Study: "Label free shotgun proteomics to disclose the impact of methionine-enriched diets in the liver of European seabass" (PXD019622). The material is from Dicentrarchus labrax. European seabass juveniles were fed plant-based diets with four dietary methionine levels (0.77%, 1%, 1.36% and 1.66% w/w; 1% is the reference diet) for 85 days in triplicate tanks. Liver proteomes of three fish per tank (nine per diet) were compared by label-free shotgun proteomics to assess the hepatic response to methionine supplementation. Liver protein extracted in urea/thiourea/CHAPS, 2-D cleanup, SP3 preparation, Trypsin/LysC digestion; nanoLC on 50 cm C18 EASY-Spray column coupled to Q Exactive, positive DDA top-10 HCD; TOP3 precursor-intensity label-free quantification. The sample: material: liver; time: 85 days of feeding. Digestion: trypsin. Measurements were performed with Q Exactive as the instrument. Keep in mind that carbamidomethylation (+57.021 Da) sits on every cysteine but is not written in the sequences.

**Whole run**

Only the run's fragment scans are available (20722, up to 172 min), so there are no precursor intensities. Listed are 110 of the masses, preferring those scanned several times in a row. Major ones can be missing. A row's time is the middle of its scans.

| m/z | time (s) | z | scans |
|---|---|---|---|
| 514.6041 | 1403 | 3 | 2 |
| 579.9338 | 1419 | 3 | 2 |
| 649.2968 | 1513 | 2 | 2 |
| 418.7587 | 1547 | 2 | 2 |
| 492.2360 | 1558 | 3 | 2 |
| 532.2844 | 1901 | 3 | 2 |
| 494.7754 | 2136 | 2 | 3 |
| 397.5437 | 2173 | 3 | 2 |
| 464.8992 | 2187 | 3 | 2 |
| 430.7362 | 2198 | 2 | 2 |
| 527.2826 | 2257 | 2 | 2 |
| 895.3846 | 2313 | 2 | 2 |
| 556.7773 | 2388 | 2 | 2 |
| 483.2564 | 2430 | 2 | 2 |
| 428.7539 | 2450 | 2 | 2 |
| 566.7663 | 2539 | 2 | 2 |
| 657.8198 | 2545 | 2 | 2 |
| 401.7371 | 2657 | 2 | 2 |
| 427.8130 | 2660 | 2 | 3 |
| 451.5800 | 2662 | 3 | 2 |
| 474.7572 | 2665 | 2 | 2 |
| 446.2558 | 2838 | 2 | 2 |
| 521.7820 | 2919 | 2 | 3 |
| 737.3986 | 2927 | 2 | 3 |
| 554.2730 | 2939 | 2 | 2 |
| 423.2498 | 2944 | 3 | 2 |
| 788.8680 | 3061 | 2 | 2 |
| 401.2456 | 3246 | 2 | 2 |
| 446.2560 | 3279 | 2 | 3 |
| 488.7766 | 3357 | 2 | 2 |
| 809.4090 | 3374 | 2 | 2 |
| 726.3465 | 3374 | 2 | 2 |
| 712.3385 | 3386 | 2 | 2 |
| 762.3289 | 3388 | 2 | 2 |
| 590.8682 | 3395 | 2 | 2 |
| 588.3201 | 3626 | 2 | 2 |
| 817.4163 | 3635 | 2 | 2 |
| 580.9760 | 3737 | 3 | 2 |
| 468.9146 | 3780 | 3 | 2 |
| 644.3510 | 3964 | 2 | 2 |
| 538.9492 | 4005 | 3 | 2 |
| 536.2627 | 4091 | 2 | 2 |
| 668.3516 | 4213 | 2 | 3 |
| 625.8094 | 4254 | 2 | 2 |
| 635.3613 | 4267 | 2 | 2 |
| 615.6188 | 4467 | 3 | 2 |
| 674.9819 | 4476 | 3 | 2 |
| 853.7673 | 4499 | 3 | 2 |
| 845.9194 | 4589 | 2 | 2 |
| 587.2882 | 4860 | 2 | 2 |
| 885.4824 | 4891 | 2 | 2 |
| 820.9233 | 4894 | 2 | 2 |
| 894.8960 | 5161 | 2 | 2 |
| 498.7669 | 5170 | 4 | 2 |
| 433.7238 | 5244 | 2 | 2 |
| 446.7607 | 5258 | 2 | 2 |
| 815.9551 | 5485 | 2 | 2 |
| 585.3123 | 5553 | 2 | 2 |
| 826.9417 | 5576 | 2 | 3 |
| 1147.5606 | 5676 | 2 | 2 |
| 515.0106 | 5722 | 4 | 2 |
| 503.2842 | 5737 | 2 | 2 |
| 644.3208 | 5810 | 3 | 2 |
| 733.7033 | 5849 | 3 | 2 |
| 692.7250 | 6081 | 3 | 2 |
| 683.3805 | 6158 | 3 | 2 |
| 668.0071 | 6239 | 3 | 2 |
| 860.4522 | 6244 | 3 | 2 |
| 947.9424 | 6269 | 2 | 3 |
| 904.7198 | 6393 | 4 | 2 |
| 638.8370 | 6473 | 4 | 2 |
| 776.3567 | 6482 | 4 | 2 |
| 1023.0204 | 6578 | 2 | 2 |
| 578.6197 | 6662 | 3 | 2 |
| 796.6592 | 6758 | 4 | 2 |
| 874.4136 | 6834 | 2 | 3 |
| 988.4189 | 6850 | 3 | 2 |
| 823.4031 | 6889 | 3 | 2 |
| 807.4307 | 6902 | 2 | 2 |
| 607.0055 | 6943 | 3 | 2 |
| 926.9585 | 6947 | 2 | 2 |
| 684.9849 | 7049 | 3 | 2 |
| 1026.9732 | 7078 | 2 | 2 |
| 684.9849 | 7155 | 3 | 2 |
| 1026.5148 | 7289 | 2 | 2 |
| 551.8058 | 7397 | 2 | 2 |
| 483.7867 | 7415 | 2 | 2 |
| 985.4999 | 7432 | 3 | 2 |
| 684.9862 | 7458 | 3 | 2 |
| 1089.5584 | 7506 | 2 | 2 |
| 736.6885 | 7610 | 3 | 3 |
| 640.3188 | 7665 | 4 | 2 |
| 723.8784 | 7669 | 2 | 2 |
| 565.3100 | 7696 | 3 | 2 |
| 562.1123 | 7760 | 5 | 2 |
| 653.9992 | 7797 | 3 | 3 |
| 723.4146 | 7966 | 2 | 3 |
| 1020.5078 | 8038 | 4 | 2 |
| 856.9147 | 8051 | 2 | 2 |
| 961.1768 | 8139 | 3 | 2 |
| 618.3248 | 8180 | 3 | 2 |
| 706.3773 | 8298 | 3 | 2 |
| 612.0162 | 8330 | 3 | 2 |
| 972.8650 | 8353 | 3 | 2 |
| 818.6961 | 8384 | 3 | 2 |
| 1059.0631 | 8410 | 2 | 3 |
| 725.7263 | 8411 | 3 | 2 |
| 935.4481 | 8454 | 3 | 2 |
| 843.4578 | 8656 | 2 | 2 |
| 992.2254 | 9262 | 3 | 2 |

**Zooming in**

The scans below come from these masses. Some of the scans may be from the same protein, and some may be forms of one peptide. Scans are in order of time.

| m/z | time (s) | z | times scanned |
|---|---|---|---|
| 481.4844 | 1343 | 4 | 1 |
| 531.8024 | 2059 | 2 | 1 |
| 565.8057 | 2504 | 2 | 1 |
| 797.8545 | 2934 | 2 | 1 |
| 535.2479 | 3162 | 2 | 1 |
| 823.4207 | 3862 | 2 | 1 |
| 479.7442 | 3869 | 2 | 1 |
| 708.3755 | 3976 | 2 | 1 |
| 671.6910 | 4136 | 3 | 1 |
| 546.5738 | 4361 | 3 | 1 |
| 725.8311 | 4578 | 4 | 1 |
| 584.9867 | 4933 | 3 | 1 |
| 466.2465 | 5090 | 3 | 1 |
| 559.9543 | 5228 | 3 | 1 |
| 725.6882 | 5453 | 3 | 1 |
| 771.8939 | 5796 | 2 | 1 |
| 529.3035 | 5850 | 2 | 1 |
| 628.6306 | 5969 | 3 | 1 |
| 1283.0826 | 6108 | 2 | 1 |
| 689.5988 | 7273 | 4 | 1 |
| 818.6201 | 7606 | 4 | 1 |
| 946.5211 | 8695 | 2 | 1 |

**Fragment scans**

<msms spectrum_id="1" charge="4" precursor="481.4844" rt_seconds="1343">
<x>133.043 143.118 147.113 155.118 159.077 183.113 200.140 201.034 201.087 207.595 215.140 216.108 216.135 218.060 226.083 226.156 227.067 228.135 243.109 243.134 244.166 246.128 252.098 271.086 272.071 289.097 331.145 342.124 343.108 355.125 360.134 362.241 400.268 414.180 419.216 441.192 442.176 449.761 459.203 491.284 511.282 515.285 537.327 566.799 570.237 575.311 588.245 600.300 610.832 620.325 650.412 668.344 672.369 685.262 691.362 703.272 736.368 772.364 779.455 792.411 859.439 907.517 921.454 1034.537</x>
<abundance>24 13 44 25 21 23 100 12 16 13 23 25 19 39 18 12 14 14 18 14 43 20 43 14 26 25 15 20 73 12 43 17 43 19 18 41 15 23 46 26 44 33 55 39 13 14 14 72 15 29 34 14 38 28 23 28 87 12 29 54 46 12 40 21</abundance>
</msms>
Marked peaks:
343.11,b3-NH3
537.33,y4
459.20,b4
511.28,y8++
147.11,y1
360.13,b3
400.27,y3
244.17,y2
441.19,b4-H2O
566.80,y9-NH3++
650.41,y5
779.46,y6
703.27,b6
685.26,b6-H2O
272.07,b2-NH3
289.10,b2
133.04,imm(C(cam))
215.14,internal-EL-CO
342.12,b3-H2O
243.11,internal-QN
331.15,internal-CAV
442.18,b4-NH3
610.83,y10++
243.13,internal-EL
668.34,y11++
588.25,b5
271.09,b2-H2O
575.31,y9++
570.24,b5-H2O
226.16,y2-H2O
907.52,y7
Likeliest peptide: QCAVEDAQNQELHRPK
Match probability: 99%
Lower-ranked matches: none close

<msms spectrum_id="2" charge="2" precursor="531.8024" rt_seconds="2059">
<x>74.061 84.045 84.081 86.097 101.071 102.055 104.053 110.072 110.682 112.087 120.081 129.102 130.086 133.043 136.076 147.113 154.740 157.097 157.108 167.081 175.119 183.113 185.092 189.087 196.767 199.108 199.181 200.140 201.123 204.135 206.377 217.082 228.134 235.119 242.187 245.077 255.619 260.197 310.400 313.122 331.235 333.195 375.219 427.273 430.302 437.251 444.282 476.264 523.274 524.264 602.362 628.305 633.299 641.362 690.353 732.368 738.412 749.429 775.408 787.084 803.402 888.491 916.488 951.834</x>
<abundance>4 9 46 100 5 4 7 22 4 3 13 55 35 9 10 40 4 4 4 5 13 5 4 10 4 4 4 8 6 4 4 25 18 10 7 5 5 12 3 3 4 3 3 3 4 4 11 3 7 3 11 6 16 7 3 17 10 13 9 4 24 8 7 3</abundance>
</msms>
Marked peaks:
86.10,imm(L/I)
129.10,y1-H2O
84.08,imm(K-NH3)
147.11,y1
130.09,y1-NH3
803.40,b7
732.37,b6
633.30,b5
120.08,imm(F)
260.20,y2
84.05,imm(E-H2O)
775.41,a7
888.49,y8-H2O
916.49,b8
242.19,y2-H2O
102.06,imm(E)
331.24,y3
430.30,y4
112.09,imm(R-NH3)
Likeliest peptide: RFAEEVALK
Match probability: 99%
Lower-ranked matches: none close

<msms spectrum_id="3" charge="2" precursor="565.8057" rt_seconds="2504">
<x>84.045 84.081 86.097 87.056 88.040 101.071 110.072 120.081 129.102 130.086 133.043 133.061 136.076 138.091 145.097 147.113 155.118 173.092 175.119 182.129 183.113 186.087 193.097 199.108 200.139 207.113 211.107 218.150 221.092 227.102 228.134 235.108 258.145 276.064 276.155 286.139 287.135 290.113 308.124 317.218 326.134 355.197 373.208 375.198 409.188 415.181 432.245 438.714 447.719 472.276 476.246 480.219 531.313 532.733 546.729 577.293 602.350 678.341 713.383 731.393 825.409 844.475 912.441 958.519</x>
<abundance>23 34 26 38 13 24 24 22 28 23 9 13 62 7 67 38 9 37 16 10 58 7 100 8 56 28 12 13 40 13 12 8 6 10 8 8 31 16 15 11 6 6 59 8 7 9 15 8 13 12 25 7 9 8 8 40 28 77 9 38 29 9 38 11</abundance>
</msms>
Marked peaks:
145.10,a2
200.14,y2-H2O
147.11,y1
731.39,y7
87.06,imm(N)
173.09,b2
84.08,imm(K-NH3)
287.14,b3
129.10,y1-H2O
602.35,y6
86.10,imm(L/I)
130.09,y1-NH3
84.05,imm(E-H2O)
432.25,y4
88.04,imm(D)
218.15,y2
958.52,y9
317.22,y3
844.48,y8
713.38,y7-H2O
531.31,y5
415.18,internal-EAVD
286.14,internal-AVD
Likeliest peptide: TANIEAVDVAK
Match probability: 99%
Lower-ranked matches: none close
Likely interfering peptide: GYSFTTTAER/2 at m/z 566.77, with y1 175.12, b2 221.09, b3 308.12, y3 375.20, y4 476.25, y5 577.29, y6 678.34, y7 825.41, y8 912.44

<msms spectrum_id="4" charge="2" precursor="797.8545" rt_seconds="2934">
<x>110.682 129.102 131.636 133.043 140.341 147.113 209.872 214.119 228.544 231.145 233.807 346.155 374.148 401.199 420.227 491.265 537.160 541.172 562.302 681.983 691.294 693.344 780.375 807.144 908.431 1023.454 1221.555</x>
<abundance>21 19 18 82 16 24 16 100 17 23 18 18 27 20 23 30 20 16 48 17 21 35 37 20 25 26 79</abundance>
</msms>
Marked peaks:
214.12,b2
133.04,imm(C(cam))
1221.56,y11
562.30,y5
780.38,y7
693.34,y6
491.27,y4
374.15,b3
1023.45,y9
908.43,y8
147.11,y1
420.23,y3
691.29,y12++
129.10,y1-H2O
346.16,a3
Likeliest peptide: VNCPTDQSMAACLK
Match probability: 99%
Lower-ranked matches: none close

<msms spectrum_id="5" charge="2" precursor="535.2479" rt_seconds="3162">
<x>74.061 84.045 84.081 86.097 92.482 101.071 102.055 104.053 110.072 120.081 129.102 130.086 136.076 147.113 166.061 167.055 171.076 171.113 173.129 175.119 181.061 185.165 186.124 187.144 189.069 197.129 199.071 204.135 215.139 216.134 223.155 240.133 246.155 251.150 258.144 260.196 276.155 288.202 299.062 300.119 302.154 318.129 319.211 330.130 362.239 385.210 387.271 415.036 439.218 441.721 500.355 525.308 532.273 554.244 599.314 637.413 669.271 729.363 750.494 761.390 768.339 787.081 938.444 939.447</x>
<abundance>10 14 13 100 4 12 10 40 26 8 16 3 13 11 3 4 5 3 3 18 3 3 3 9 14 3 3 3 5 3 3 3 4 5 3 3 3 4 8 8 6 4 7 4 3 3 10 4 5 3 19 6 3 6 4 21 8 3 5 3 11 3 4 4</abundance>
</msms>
Marked peaks:
86.10,imm(L/I)
104.05,imm(M)
129.10,y1-H2O
189.07,b2
84.05,imm(E-H2O)
136.08,imm(Y)
84.08,imm(K-NH3)
147.11,y1
768.34,y6
102.06,imm(E)
669.27,y5
302.15,b3
554.24,y4
439.22,y3
939.45,y8 iso1
330.13,internal-VDD
938.44,y8
276.16,y2
171.11,internal-GI
130.09,y1-NH3
385.21,internal-GIVD
258.14,y2-H2O
Likeliest peptide: MGIVDDYEK
Match probability: 99%
Lower-ranked matches: none close

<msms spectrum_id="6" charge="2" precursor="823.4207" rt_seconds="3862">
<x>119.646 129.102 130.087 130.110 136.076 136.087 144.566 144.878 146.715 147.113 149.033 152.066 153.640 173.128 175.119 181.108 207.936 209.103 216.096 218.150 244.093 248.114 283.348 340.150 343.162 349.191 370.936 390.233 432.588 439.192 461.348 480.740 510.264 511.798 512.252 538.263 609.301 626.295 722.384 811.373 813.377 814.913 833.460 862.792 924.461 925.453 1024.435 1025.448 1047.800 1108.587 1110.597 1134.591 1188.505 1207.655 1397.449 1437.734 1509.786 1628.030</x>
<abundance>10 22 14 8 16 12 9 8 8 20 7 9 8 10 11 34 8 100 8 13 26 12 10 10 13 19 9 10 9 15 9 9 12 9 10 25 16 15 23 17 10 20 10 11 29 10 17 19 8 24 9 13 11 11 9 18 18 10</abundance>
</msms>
Marked peaks:
209.10,b2
181.11,a2
924.46,y8
538.26,b5
1108.59,y10
722.38,b7
129.10,y1-H2O
147.11,y1
814.91,precursor-NH3++
349.19,y3
1437.73,y13
811.37,y7
609.30,b6
136.08,imm(Y)
439.19,b4
626.30,y5
130.09,y1-NH3
218.15,y2
1134.59,b11
510.26,a5
1207.66,y11
512.25,y4
Likeliest peptide: HATEVAILNANYMAK
Match probability: 99%
Lower-ranked matches: none close

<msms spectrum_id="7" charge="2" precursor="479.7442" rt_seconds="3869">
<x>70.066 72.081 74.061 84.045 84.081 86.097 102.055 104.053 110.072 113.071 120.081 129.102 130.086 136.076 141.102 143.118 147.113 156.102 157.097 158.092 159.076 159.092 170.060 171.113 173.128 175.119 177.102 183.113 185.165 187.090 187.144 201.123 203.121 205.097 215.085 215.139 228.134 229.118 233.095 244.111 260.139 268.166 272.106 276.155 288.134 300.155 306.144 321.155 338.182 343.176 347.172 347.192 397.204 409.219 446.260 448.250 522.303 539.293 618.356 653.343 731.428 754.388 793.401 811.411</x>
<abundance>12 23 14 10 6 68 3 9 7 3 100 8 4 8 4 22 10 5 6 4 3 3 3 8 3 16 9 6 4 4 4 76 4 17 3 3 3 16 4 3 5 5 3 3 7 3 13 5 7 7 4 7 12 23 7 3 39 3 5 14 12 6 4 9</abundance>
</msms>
Marked peaks:
120.08,imm(F)
86.10,imm(L/I)
522.30,y4
409.22,y3
205.10,b2
175.12,y1
74.06,imm(T)
653.34,y5
306.14,b3
397.20,y7-H2O++
104.05,imm(M)
811.41,y7
177.10,a2
136.08,imm(Y)
338.18,y2
288.13,b3-H2O
754.39,y6
321.16,y2-NH3
233.10,internal-TM
793.40,y7-H2O
158.09,y1-NH3
215.09,internal-TM-H2O
159.08,internal-GT
Likeliest peptide: FGTMLAYR
Match probability: 99%
Lower-ranked matches: none close

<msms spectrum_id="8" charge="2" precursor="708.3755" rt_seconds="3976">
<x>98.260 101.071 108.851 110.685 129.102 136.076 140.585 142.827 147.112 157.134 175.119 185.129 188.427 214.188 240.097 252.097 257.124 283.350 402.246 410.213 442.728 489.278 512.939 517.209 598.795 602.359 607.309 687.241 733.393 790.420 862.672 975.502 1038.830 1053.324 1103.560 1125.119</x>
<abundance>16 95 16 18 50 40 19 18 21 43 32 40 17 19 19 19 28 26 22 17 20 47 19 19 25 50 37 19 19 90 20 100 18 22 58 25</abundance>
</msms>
Marked peaks:
975.50,y10
101.07,imm(Q)
790.42,y8
1103.56,y11
602.36,y6
489.28,y5
157.13,a2
185.13,b2
607.31,y12-H2O++
175.12,y1
257.12,internal-QQ
402.25,y4
733.39,y7
Likeliest peptide: ALQQGQGMLSGIGR
Match probability: 99%
Lower-ranked matches: none close

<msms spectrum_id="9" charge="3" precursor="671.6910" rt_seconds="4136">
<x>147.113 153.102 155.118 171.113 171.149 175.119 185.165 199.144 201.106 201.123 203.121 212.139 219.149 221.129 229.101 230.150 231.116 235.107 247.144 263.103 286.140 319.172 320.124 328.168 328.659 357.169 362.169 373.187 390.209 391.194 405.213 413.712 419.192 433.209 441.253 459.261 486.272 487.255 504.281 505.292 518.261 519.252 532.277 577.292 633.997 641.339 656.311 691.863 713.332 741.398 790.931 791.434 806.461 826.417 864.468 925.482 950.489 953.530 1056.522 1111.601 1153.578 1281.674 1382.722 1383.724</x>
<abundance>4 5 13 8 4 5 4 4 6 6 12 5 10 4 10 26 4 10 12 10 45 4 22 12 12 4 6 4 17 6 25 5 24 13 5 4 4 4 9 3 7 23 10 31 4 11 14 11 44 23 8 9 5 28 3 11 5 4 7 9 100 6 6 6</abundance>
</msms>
Marked peaks:
1153.58,y11
286.14,b3
713.33,y7
577.29,y11++
826.42,y8
230.15,internal-TK
405.21,a4
419.19,internal-GDFV
519.25,y5
741.40,y14++
320.12,internal-GDF
390.21,y4
656.31,y6
433.21,b4
203.12,internal-MV-CO
328.66,y6++
328.17,internal-PMV
247.14,internal-FV
925.48,y9
641.34,y12++
691.86,y13++
263.10,internal-DF
229.10,internal-PM
532.28,b5
235.11,internal-DF-CO
219.15,internal-FV-CO
791.43,y15++ iso1
504.28,a5
171.11,b2
790.93,y15++
1056.52,y10
1383.72,y13 iso1
201.11,internal-PM-CO
362.17,internal-DFV
1382.72,y13
1281.67,y12
201.12,internal-VT
441.25,internal-PMVL
212.14,internal-TK-H2O
175.12,y1
153.10,b2-H2O
413.71,y8++
950.49,y18++
634.00,y18+++
171.15,internal-VV-CO
373.19,y4-NH3
357.17,y7++
231.12,internal-MV
199.14,internal-VV
319.17,y3
864.47,y16++
Likeliest peptide: IGDFVVTKPMVLGHEASGR
Match probability: 99%
Lower-ranked matches: none close

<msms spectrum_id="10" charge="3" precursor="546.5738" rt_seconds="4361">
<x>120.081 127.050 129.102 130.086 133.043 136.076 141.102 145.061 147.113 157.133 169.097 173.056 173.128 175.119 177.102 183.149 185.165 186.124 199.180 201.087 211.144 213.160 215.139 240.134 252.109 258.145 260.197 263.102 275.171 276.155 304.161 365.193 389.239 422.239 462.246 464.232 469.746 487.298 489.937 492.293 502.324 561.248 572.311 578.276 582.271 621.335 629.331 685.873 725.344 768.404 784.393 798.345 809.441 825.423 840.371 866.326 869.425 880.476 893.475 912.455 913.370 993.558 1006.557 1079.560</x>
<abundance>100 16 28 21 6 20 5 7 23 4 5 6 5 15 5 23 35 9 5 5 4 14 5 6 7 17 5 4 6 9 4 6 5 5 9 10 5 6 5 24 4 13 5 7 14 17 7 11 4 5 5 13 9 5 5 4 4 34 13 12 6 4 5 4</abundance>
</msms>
Marked peaks:
120.08,imm(F)
129.10,y1-H2O
147.11,y1
130.09,y1-NH3
258.15,y2-NH3
582.27,y4
798.35,y6
561.25,b5-NH3
464.23,b4
186.12,b2
578.28,b5
133.04,imm(C(cam))
913.37,y7
275.17,y2
422.24,y3
840.37,b7
169.10,b2-NH3
725.34,b6
Likeliest peptide: KGFMNFDSECFQK
Match probability: 99%
Lower-ranked matches: none close
Likely interfering peptide: GDPIGGHINNYLLEK/3 at m/z 547.29, with b2 173.06, y2 276.16, y3 389.24, y4 502.32, y7 893.48, y8 1006.56

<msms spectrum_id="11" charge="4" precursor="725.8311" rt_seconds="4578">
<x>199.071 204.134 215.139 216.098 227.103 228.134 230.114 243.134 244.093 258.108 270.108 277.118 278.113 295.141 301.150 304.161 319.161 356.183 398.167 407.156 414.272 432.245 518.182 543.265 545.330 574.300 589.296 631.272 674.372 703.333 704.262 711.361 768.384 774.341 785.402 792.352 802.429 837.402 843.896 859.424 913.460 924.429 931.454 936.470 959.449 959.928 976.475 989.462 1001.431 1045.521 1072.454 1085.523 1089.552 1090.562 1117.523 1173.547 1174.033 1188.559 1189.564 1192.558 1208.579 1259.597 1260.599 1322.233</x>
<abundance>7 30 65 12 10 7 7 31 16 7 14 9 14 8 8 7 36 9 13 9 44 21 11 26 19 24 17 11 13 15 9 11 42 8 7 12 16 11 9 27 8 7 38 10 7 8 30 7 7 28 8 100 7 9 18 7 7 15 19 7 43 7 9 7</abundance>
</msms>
Marked peaks: no assignments
Likeliest peptide: unknown

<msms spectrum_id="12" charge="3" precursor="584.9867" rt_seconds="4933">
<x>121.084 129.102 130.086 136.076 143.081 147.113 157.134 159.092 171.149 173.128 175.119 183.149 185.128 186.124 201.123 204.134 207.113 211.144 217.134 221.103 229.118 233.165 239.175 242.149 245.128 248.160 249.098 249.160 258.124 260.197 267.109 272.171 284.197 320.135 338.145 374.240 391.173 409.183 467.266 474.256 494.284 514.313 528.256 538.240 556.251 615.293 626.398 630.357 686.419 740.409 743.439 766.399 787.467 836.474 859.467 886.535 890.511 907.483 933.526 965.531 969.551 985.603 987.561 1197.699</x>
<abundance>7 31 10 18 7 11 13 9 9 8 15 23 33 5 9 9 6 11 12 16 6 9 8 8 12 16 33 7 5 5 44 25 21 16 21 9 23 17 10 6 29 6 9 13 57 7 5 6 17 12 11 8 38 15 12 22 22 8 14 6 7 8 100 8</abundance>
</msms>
Marked peaks:
987.56,y8
556.25,b5
267.11,b2
249.10,b2-H2O
129.10,y1-H2O
494.28,y8++
183.15,internal-PL-CO
391.17,b4-H2O
890.51,y7
338.15,b3
409.18,b4
248.16,y2
320.14,b3-H2O
538.24,b5-H2O
245.13,internal-FP
740.41,internal-PFIRPE
217.13,internal-FP-CO
147.11,y1
743.44,y6
211.14,internal-PL
130.09,y1-NH3
528.26,a5
1197.70,y10
969.55,y8-H2O
143.08,internal-AA
474.26,y4
514.31,internal-PFIR
630.36,y5
229.12,y4-NH3++
Likeliest peptide: EHAAFPLPFIRPETK
Match probability: 99%
Lower-ranked matches: none close

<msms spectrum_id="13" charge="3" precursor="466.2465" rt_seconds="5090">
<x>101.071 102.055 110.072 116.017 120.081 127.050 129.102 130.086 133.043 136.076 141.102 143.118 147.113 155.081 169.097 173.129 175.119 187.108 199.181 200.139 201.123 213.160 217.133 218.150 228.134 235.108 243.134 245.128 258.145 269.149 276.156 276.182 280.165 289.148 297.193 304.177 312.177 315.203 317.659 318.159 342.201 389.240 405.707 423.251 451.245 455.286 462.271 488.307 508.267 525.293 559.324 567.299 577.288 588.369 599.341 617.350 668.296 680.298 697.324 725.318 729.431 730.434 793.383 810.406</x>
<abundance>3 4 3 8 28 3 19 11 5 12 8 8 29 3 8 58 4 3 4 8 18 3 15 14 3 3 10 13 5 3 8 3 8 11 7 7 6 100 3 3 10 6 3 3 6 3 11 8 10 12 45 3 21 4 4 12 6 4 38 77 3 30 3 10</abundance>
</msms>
Marked peaks:
315.20,y3
725.32,b6
559.32,y5
697.32,a6
147.11,y1
120.08,imm(F)
129.10,y1-H2O
201.12,y2-NH3
217.13,internal-PF-CO
218.15,y2
245.13,internal-PF
462.27,y4
130.09,y1-NH3
508.27,b4
169.10,internal-PA
200.14,y2-H2O
141.10,internal-PA-CO
280.17,y5++
297.19,y3-H2O
304.18,b2
668.30,b5
451.25,b3
133.04,imm(C(cam))
423.25,a3
729.43,y7
276.18,a2
Likeliest peptide: RFFGCGLPFPAK
Match probability: 99%
Lower-ranked matches: none close

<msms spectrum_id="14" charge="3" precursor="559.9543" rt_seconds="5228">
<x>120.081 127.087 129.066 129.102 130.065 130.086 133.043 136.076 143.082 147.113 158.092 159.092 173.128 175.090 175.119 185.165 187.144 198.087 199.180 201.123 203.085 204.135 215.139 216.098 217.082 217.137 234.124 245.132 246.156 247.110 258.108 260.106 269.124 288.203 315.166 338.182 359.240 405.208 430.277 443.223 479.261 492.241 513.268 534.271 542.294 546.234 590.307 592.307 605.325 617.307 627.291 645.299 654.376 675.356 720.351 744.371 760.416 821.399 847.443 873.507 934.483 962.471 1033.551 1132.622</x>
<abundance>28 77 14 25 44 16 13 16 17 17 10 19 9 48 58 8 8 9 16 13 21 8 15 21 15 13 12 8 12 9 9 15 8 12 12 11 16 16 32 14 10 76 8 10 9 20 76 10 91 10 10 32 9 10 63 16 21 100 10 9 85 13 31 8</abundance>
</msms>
Marked peaks:
821.40,y7
605.33,y5
934.48,y8
492.24,y4
720.35,y6
175.12,y1
175.09,a2
645.30,b7
1033.55,y9
216.10,internal-SQ
203.09,b2
546.23,b6
744.37,b8
405.21,y3
260.11,b3
215.14,internal-IT
217.08,internal-TD
129.07,internal-GA
201.12,internal-LS
315.17,internal-SQV
627.29,b7-H2O
158.09,y1-NH3
617.31,a7
173.13,internal-LS-CO
198.09,internal-SQ-H2O
1132.62,y10
187.14,internal-IT-CO
Likeliest peptide: AMGASQVVITDLSTER
Match probability: 99%
Lower-ranked matches: none close

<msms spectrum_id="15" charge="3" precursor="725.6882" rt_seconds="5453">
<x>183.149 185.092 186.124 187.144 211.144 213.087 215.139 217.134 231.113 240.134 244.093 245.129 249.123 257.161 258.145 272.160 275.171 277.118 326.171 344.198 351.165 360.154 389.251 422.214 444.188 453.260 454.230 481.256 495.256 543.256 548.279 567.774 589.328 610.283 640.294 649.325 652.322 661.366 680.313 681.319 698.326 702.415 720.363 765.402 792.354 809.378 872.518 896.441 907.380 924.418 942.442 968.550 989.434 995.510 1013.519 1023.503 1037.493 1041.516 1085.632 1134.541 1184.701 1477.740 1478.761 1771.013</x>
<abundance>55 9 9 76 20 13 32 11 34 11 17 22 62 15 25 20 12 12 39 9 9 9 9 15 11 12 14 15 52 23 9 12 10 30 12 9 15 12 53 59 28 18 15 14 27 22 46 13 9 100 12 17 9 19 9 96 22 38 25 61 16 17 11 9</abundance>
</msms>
Marked peaks:
1023.50,y18++
249.12,a2
1134.54,y10
681.32,y6
183.15,internal-PL-CO
680.31,b6-H2O
495.26,y4
326.17,internal-PLD
1041.52,b9
610.28,y5
698.33,b6
792.35,y7-NH3
258.15,y2-NH3
543.26,b5-H2O
809.38,y7
245.13,internal-PF
1037.49,y9
211.14,internal-PL
244.09,internal-DQ
1477.74,y13
422.21,internal-ANVH
257.16,y2-H2O
481.26,internal-VHPF
454.23,internal-PLDQ
275.17,y2
942.44,b8
640.29,internal-PLDQAD
567.77,y10++
277.12,b2
444.19,b4-H2O
217.13,internal-PF-CO
1013.52,a9
907.38,y8-NH3
344.20,internal-PFV
Likeliest peptide: EFANVHPFVPLDQADGYQK
Match probability: 99%
Lower-ranked matches: none close
Likely interfering peptide: TLGLSDSGEEVNVGILAEGGKK/3 at m/z 725.05, with b2 215.14, b3 272.16, y4 389.25, y6 589.33, y7 702.42, y9 872.52, y11 1085.63, y12 1184.70

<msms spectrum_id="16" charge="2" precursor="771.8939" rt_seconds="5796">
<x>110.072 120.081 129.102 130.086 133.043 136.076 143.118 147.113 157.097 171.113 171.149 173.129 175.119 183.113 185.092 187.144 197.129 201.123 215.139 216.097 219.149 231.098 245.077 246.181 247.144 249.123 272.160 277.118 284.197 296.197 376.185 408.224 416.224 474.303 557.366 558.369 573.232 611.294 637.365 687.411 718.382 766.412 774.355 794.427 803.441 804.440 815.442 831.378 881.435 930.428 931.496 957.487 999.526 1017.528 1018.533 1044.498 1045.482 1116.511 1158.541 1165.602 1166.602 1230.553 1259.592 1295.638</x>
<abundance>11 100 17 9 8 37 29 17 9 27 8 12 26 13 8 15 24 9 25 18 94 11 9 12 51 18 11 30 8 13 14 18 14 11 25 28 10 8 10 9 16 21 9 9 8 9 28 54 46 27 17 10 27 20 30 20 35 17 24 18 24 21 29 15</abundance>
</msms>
Marked peaks:
881.44,y7
136.08,imm(Y)
1259.59,y10
143.12,a2
171.11,b2
175.12,y1
1158.54,y9
766.41,y6
1044.50,y8
474.30,y4
272.16,internal-GIT
637.37,y5
284.20,b3
Likeliest peptide: IGITNYDEYSLVR
Match probability: 99%
Lower-ranked matches: none close

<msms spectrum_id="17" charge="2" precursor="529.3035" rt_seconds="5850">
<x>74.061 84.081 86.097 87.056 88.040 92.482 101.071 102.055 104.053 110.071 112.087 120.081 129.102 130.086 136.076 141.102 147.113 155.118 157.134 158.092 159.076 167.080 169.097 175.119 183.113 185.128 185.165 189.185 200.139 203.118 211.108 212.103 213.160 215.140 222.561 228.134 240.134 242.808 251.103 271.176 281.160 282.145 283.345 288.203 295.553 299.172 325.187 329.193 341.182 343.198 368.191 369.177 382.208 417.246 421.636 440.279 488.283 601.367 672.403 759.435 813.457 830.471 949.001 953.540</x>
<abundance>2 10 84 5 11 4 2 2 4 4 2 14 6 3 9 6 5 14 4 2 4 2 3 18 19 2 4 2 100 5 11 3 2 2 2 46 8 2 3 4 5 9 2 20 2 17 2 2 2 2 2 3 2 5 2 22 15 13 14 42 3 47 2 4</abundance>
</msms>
Marked peaks:
200.14,a2
86.10,imm(L/I)
830.47,y8
228.13,b2
759.44,y7
288.20,y2
175.12,y1
299.17,b3
488.28,y4
672.40,y6
601.37,y5
211.11,b2-NH3
282.15,b3-NH3
281.16,b3-H2O
87.06,a1
417.25,y3
157.13,internal-LA-CO
271.18,a3
159.08,internal-AS
369.18,b4-NH3
158.09,y1-NH3
185.13,internal-LA
112.09,imm(R-NH3)
102.06,imm(E)
343.20,internal-LASA
368.19,b4-H2O
Likeliest peptide: NLASALAELR
Match probability: 99%
Lower-ranked matches: none close

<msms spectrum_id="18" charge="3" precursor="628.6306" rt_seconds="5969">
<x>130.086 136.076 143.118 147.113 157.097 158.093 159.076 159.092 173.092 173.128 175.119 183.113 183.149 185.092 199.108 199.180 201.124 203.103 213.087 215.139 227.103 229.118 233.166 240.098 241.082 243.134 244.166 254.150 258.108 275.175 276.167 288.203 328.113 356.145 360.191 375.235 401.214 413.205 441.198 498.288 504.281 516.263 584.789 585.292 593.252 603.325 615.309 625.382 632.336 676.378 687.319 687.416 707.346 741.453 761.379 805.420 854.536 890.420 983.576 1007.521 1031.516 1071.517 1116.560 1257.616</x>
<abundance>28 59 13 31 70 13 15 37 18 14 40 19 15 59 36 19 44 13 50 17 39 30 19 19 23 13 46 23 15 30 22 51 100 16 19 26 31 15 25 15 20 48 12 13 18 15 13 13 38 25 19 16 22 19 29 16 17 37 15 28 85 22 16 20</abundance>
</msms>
Marked peaks:
328.11,b3
1031.52,y8
185.09,a2
213.09,b2
516.26,y8++
175.12,y1
159.09,imm(W)
401.21,y3
441.20,b4
676.38,y5
1257.62,y10
805.42,y6
356.15,internal-EPE
413.21,a4
158.09,y1-NH3
Likeliest peptide: DPDLWPEPEEFKPER
Match probability: 99%
Lower-ranked matches: none close

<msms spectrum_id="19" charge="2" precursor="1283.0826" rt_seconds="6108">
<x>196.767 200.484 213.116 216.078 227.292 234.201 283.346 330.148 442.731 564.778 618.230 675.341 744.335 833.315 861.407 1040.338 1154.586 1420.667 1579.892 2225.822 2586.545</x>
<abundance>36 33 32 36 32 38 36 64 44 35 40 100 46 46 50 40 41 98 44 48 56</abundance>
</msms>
Marked peaks:
675.34,y7
1420.67,y15
330.15,internal-PMT
861.41,y9
833.32,b7
618.23,b5
Likeliest peptide: [+42.0106]-MDPMTQSAQISSSQGLADGQNSAAK
Match probability: 60%
Lower-ranked matches: other, probability 40%

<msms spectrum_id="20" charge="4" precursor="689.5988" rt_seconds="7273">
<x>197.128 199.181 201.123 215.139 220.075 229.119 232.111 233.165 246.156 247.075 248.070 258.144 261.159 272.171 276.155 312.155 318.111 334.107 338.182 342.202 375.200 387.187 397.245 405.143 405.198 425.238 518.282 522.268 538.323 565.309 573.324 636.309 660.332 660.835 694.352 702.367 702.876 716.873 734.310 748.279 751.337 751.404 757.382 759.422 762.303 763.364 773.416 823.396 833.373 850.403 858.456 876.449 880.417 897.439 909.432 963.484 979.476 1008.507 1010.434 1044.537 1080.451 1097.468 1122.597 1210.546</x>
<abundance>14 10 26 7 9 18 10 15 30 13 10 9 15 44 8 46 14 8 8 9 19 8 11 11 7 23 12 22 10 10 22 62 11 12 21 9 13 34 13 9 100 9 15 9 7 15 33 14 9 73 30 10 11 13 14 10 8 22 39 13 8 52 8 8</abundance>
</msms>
Marked peaks:
751.34,y6
850.40,y7
636.31,y5
1097.47,y9
312.16,internal-PVD
1010.43,y8
716.87,b14++
773.42,b15++
246.16,y2
201.12,b2
425.24,internal-PVDL
522.27,y4
1008.51,b10
694.35,b7
375.20,y3
229.12,internal-DL
823.40,b8
197.13,internal-PV
734.31,y6-NH3
660.84,b13++ iso1
660.33,b13++
880.42,b9
565.31,b6
248.07,internal-SC
538.32,internal-PVDLL
342.20,internal-DLL
833.37,y7-NH3
220.08,internal-SC-CO
1210.55,y10
338.18,b3
Likeliest peptide: ISHGGLEEGKPVDLLLSCVDNFEAR
Match probability: 99%
Lower-ranked matches: none close

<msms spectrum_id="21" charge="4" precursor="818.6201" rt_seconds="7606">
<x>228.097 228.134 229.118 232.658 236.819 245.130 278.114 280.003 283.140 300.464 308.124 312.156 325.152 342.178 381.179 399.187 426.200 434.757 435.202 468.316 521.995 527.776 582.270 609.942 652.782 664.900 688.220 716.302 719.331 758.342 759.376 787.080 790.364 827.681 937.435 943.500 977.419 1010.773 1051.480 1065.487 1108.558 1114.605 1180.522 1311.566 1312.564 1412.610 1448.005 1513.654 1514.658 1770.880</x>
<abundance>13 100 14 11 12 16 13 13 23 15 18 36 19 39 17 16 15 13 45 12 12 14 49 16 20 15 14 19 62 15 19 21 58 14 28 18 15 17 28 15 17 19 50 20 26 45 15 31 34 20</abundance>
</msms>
Marked peaks:
228.13,b2
719.33,y5
790.36,y6
1180.52,y9
582.27,y4
435.20,y3
1412.61,y11
342.18,b3
312.16,internal-PDV
1514.66,b13-NH3
1513.65,y12
1051.48,y8
937.44,y7
1312.56,y10 iso1
1311.57,y10
325.15,b3-NH3
399.19,internal-PDVS
426.20,internal-NPDV
278.11,internal-NY
Likeliest peptide: NINPDVSFETHNYNITTMENFAHFMER
Match probability: 90%
Lower-ranked matches: none close

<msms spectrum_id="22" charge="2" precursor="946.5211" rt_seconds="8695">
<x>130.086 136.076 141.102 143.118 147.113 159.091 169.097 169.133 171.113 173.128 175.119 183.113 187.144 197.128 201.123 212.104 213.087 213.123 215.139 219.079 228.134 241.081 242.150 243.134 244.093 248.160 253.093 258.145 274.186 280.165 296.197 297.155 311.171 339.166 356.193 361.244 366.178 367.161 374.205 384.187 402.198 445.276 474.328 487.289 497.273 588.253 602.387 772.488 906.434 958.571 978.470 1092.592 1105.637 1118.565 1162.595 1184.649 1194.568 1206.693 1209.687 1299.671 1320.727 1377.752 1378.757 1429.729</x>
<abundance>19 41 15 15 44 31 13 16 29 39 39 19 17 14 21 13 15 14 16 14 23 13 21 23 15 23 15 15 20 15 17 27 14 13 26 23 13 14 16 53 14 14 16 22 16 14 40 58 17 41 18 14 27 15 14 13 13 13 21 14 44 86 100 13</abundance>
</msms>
Marked peaks:
1378.76,y14 iso1
1377.75,y14
772.49,y8
384.19,b5-H2O
147.11,y1
1320.73,y13
958.57,y9
602.39,y6
173.13,internal-SI-CO
159.09,imm(W)
171.11,b2
1105.64,y10
297.16,b4-H2O
248.16,y2
228.13,b3
361.24,y3
242.15,internal-LGA
201.12,internal-SI
183.11,internal-SI-H2O
130.09,y1-NH3
187.14,internal-LT-CO
474.33,y4
497.27,b6-H2O
374.21,a5
215.14,internal-LT
143.12,a2
258.15,internal-SIG
197.13,internal-LT-H2O
402.20,b5
1206.69,y11
Likeliest peptide: IGGSSIGGGTFWGLGALLTK
Match probability: 99%
Lower-ranked matches: none close

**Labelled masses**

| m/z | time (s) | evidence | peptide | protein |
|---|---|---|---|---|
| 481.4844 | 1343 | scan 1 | QCAVEDAQNQELHRPK | UBA5 |
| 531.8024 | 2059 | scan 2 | RFAEEVALK | CEL |
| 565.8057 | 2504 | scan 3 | TANIEAVDVAK | gldc |
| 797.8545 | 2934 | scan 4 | VNCPTDQSMAACLK | CEL |
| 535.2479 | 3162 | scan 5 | MGIVDDYEK | UBA5 |
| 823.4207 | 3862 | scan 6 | HATEVAILNANYMAK | gldc |
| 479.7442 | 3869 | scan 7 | FGTMLAYR | Cytochrome P450 3A (A0EPJ8) |
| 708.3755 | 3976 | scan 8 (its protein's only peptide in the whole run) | ALQQGQGMLSGIGR | nup133 (rests on one peptide) |
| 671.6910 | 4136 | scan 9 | IGDFVVTKPMVLGHEASGR | sord |
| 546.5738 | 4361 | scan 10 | KGFMNFDSECFQK | Cytochrome P450 3A (A0EPJ8) |
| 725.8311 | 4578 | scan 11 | unknown | - |
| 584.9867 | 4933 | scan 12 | EHAAFPLPFIRPETK | gldc |
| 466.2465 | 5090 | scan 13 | RFFGCGLPFPAK | Arsenite methyltransferase (A0A8C4E4D1) |
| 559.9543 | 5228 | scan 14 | AMGASQVVITDLSTER | sord |
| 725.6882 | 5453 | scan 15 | EFANVHPFVPLDQADGYQK | gldc |
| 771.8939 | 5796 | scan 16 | IGITNYDEYSLVR | Talin 1 (A0A8C4IDA6) |
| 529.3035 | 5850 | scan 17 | NLASALAELR | Talin 1 (A0A8C4IDA6) |
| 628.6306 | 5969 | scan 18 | DPDLWPEPEEFKPER | Cytochrome P450 3A (A0EPJ8) |
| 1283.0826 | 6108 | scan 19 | [+42.0106]-MDPMTQSAQISSSQGLADGQNSAAK (uncertain) | rtn3, if the peptide is right |
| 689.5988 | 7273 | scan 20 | ISHGGLEEGKPVDLLLSCVDNFEAR | UBA5 |
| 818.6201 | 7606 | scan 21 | NINPDVSFETHNYNITTMENFAHFMER | UBA5 |
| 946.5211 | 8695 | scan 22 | IGGSSIGGGTFWGLGALLTK | pank4 |

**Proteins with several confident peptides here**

- Scans 1, 5, 20 and 21: 4 peptides of Ubiquitin-like modifier-activating enzyme 5 (UBA5, E6ZIY9). These scans cover residues 25-40, 63-71 and 138-189 of its 404 residues.
- Scans 2 and 4: 2 peptides of Carboxylic ester hydrolase (CEL, A0A172EAK8). These scans cover residues 252-274 of its 555 residues.
- Scans 3, 6, 12 and 15: 4 peptides of Glycine cleavage system P protein (gldc, A0A8C4I757). These scans cover residues 586-604, 839-853, 884-894 and 978-992 of its 1030 residues.
- Scans 7, 10 and 18: 3 peptides of Cytochrome P450 3A (A0EPJ8). These scans cover residues 47-67 and 407-421 of its 504 residues.
- Scans 9 and 14: 2 peptides of Sorbitol dehydrogenase (sord, A0A8P4KBR3). These scans cover residues 57-75 and 194-209 of its 358 residues.
- Scans 16 and 17: 2 peptides of Talin 1 (A0A8C4IDA6). These scans cover residues 145-157 and 1051-1060 of its 2567 residues.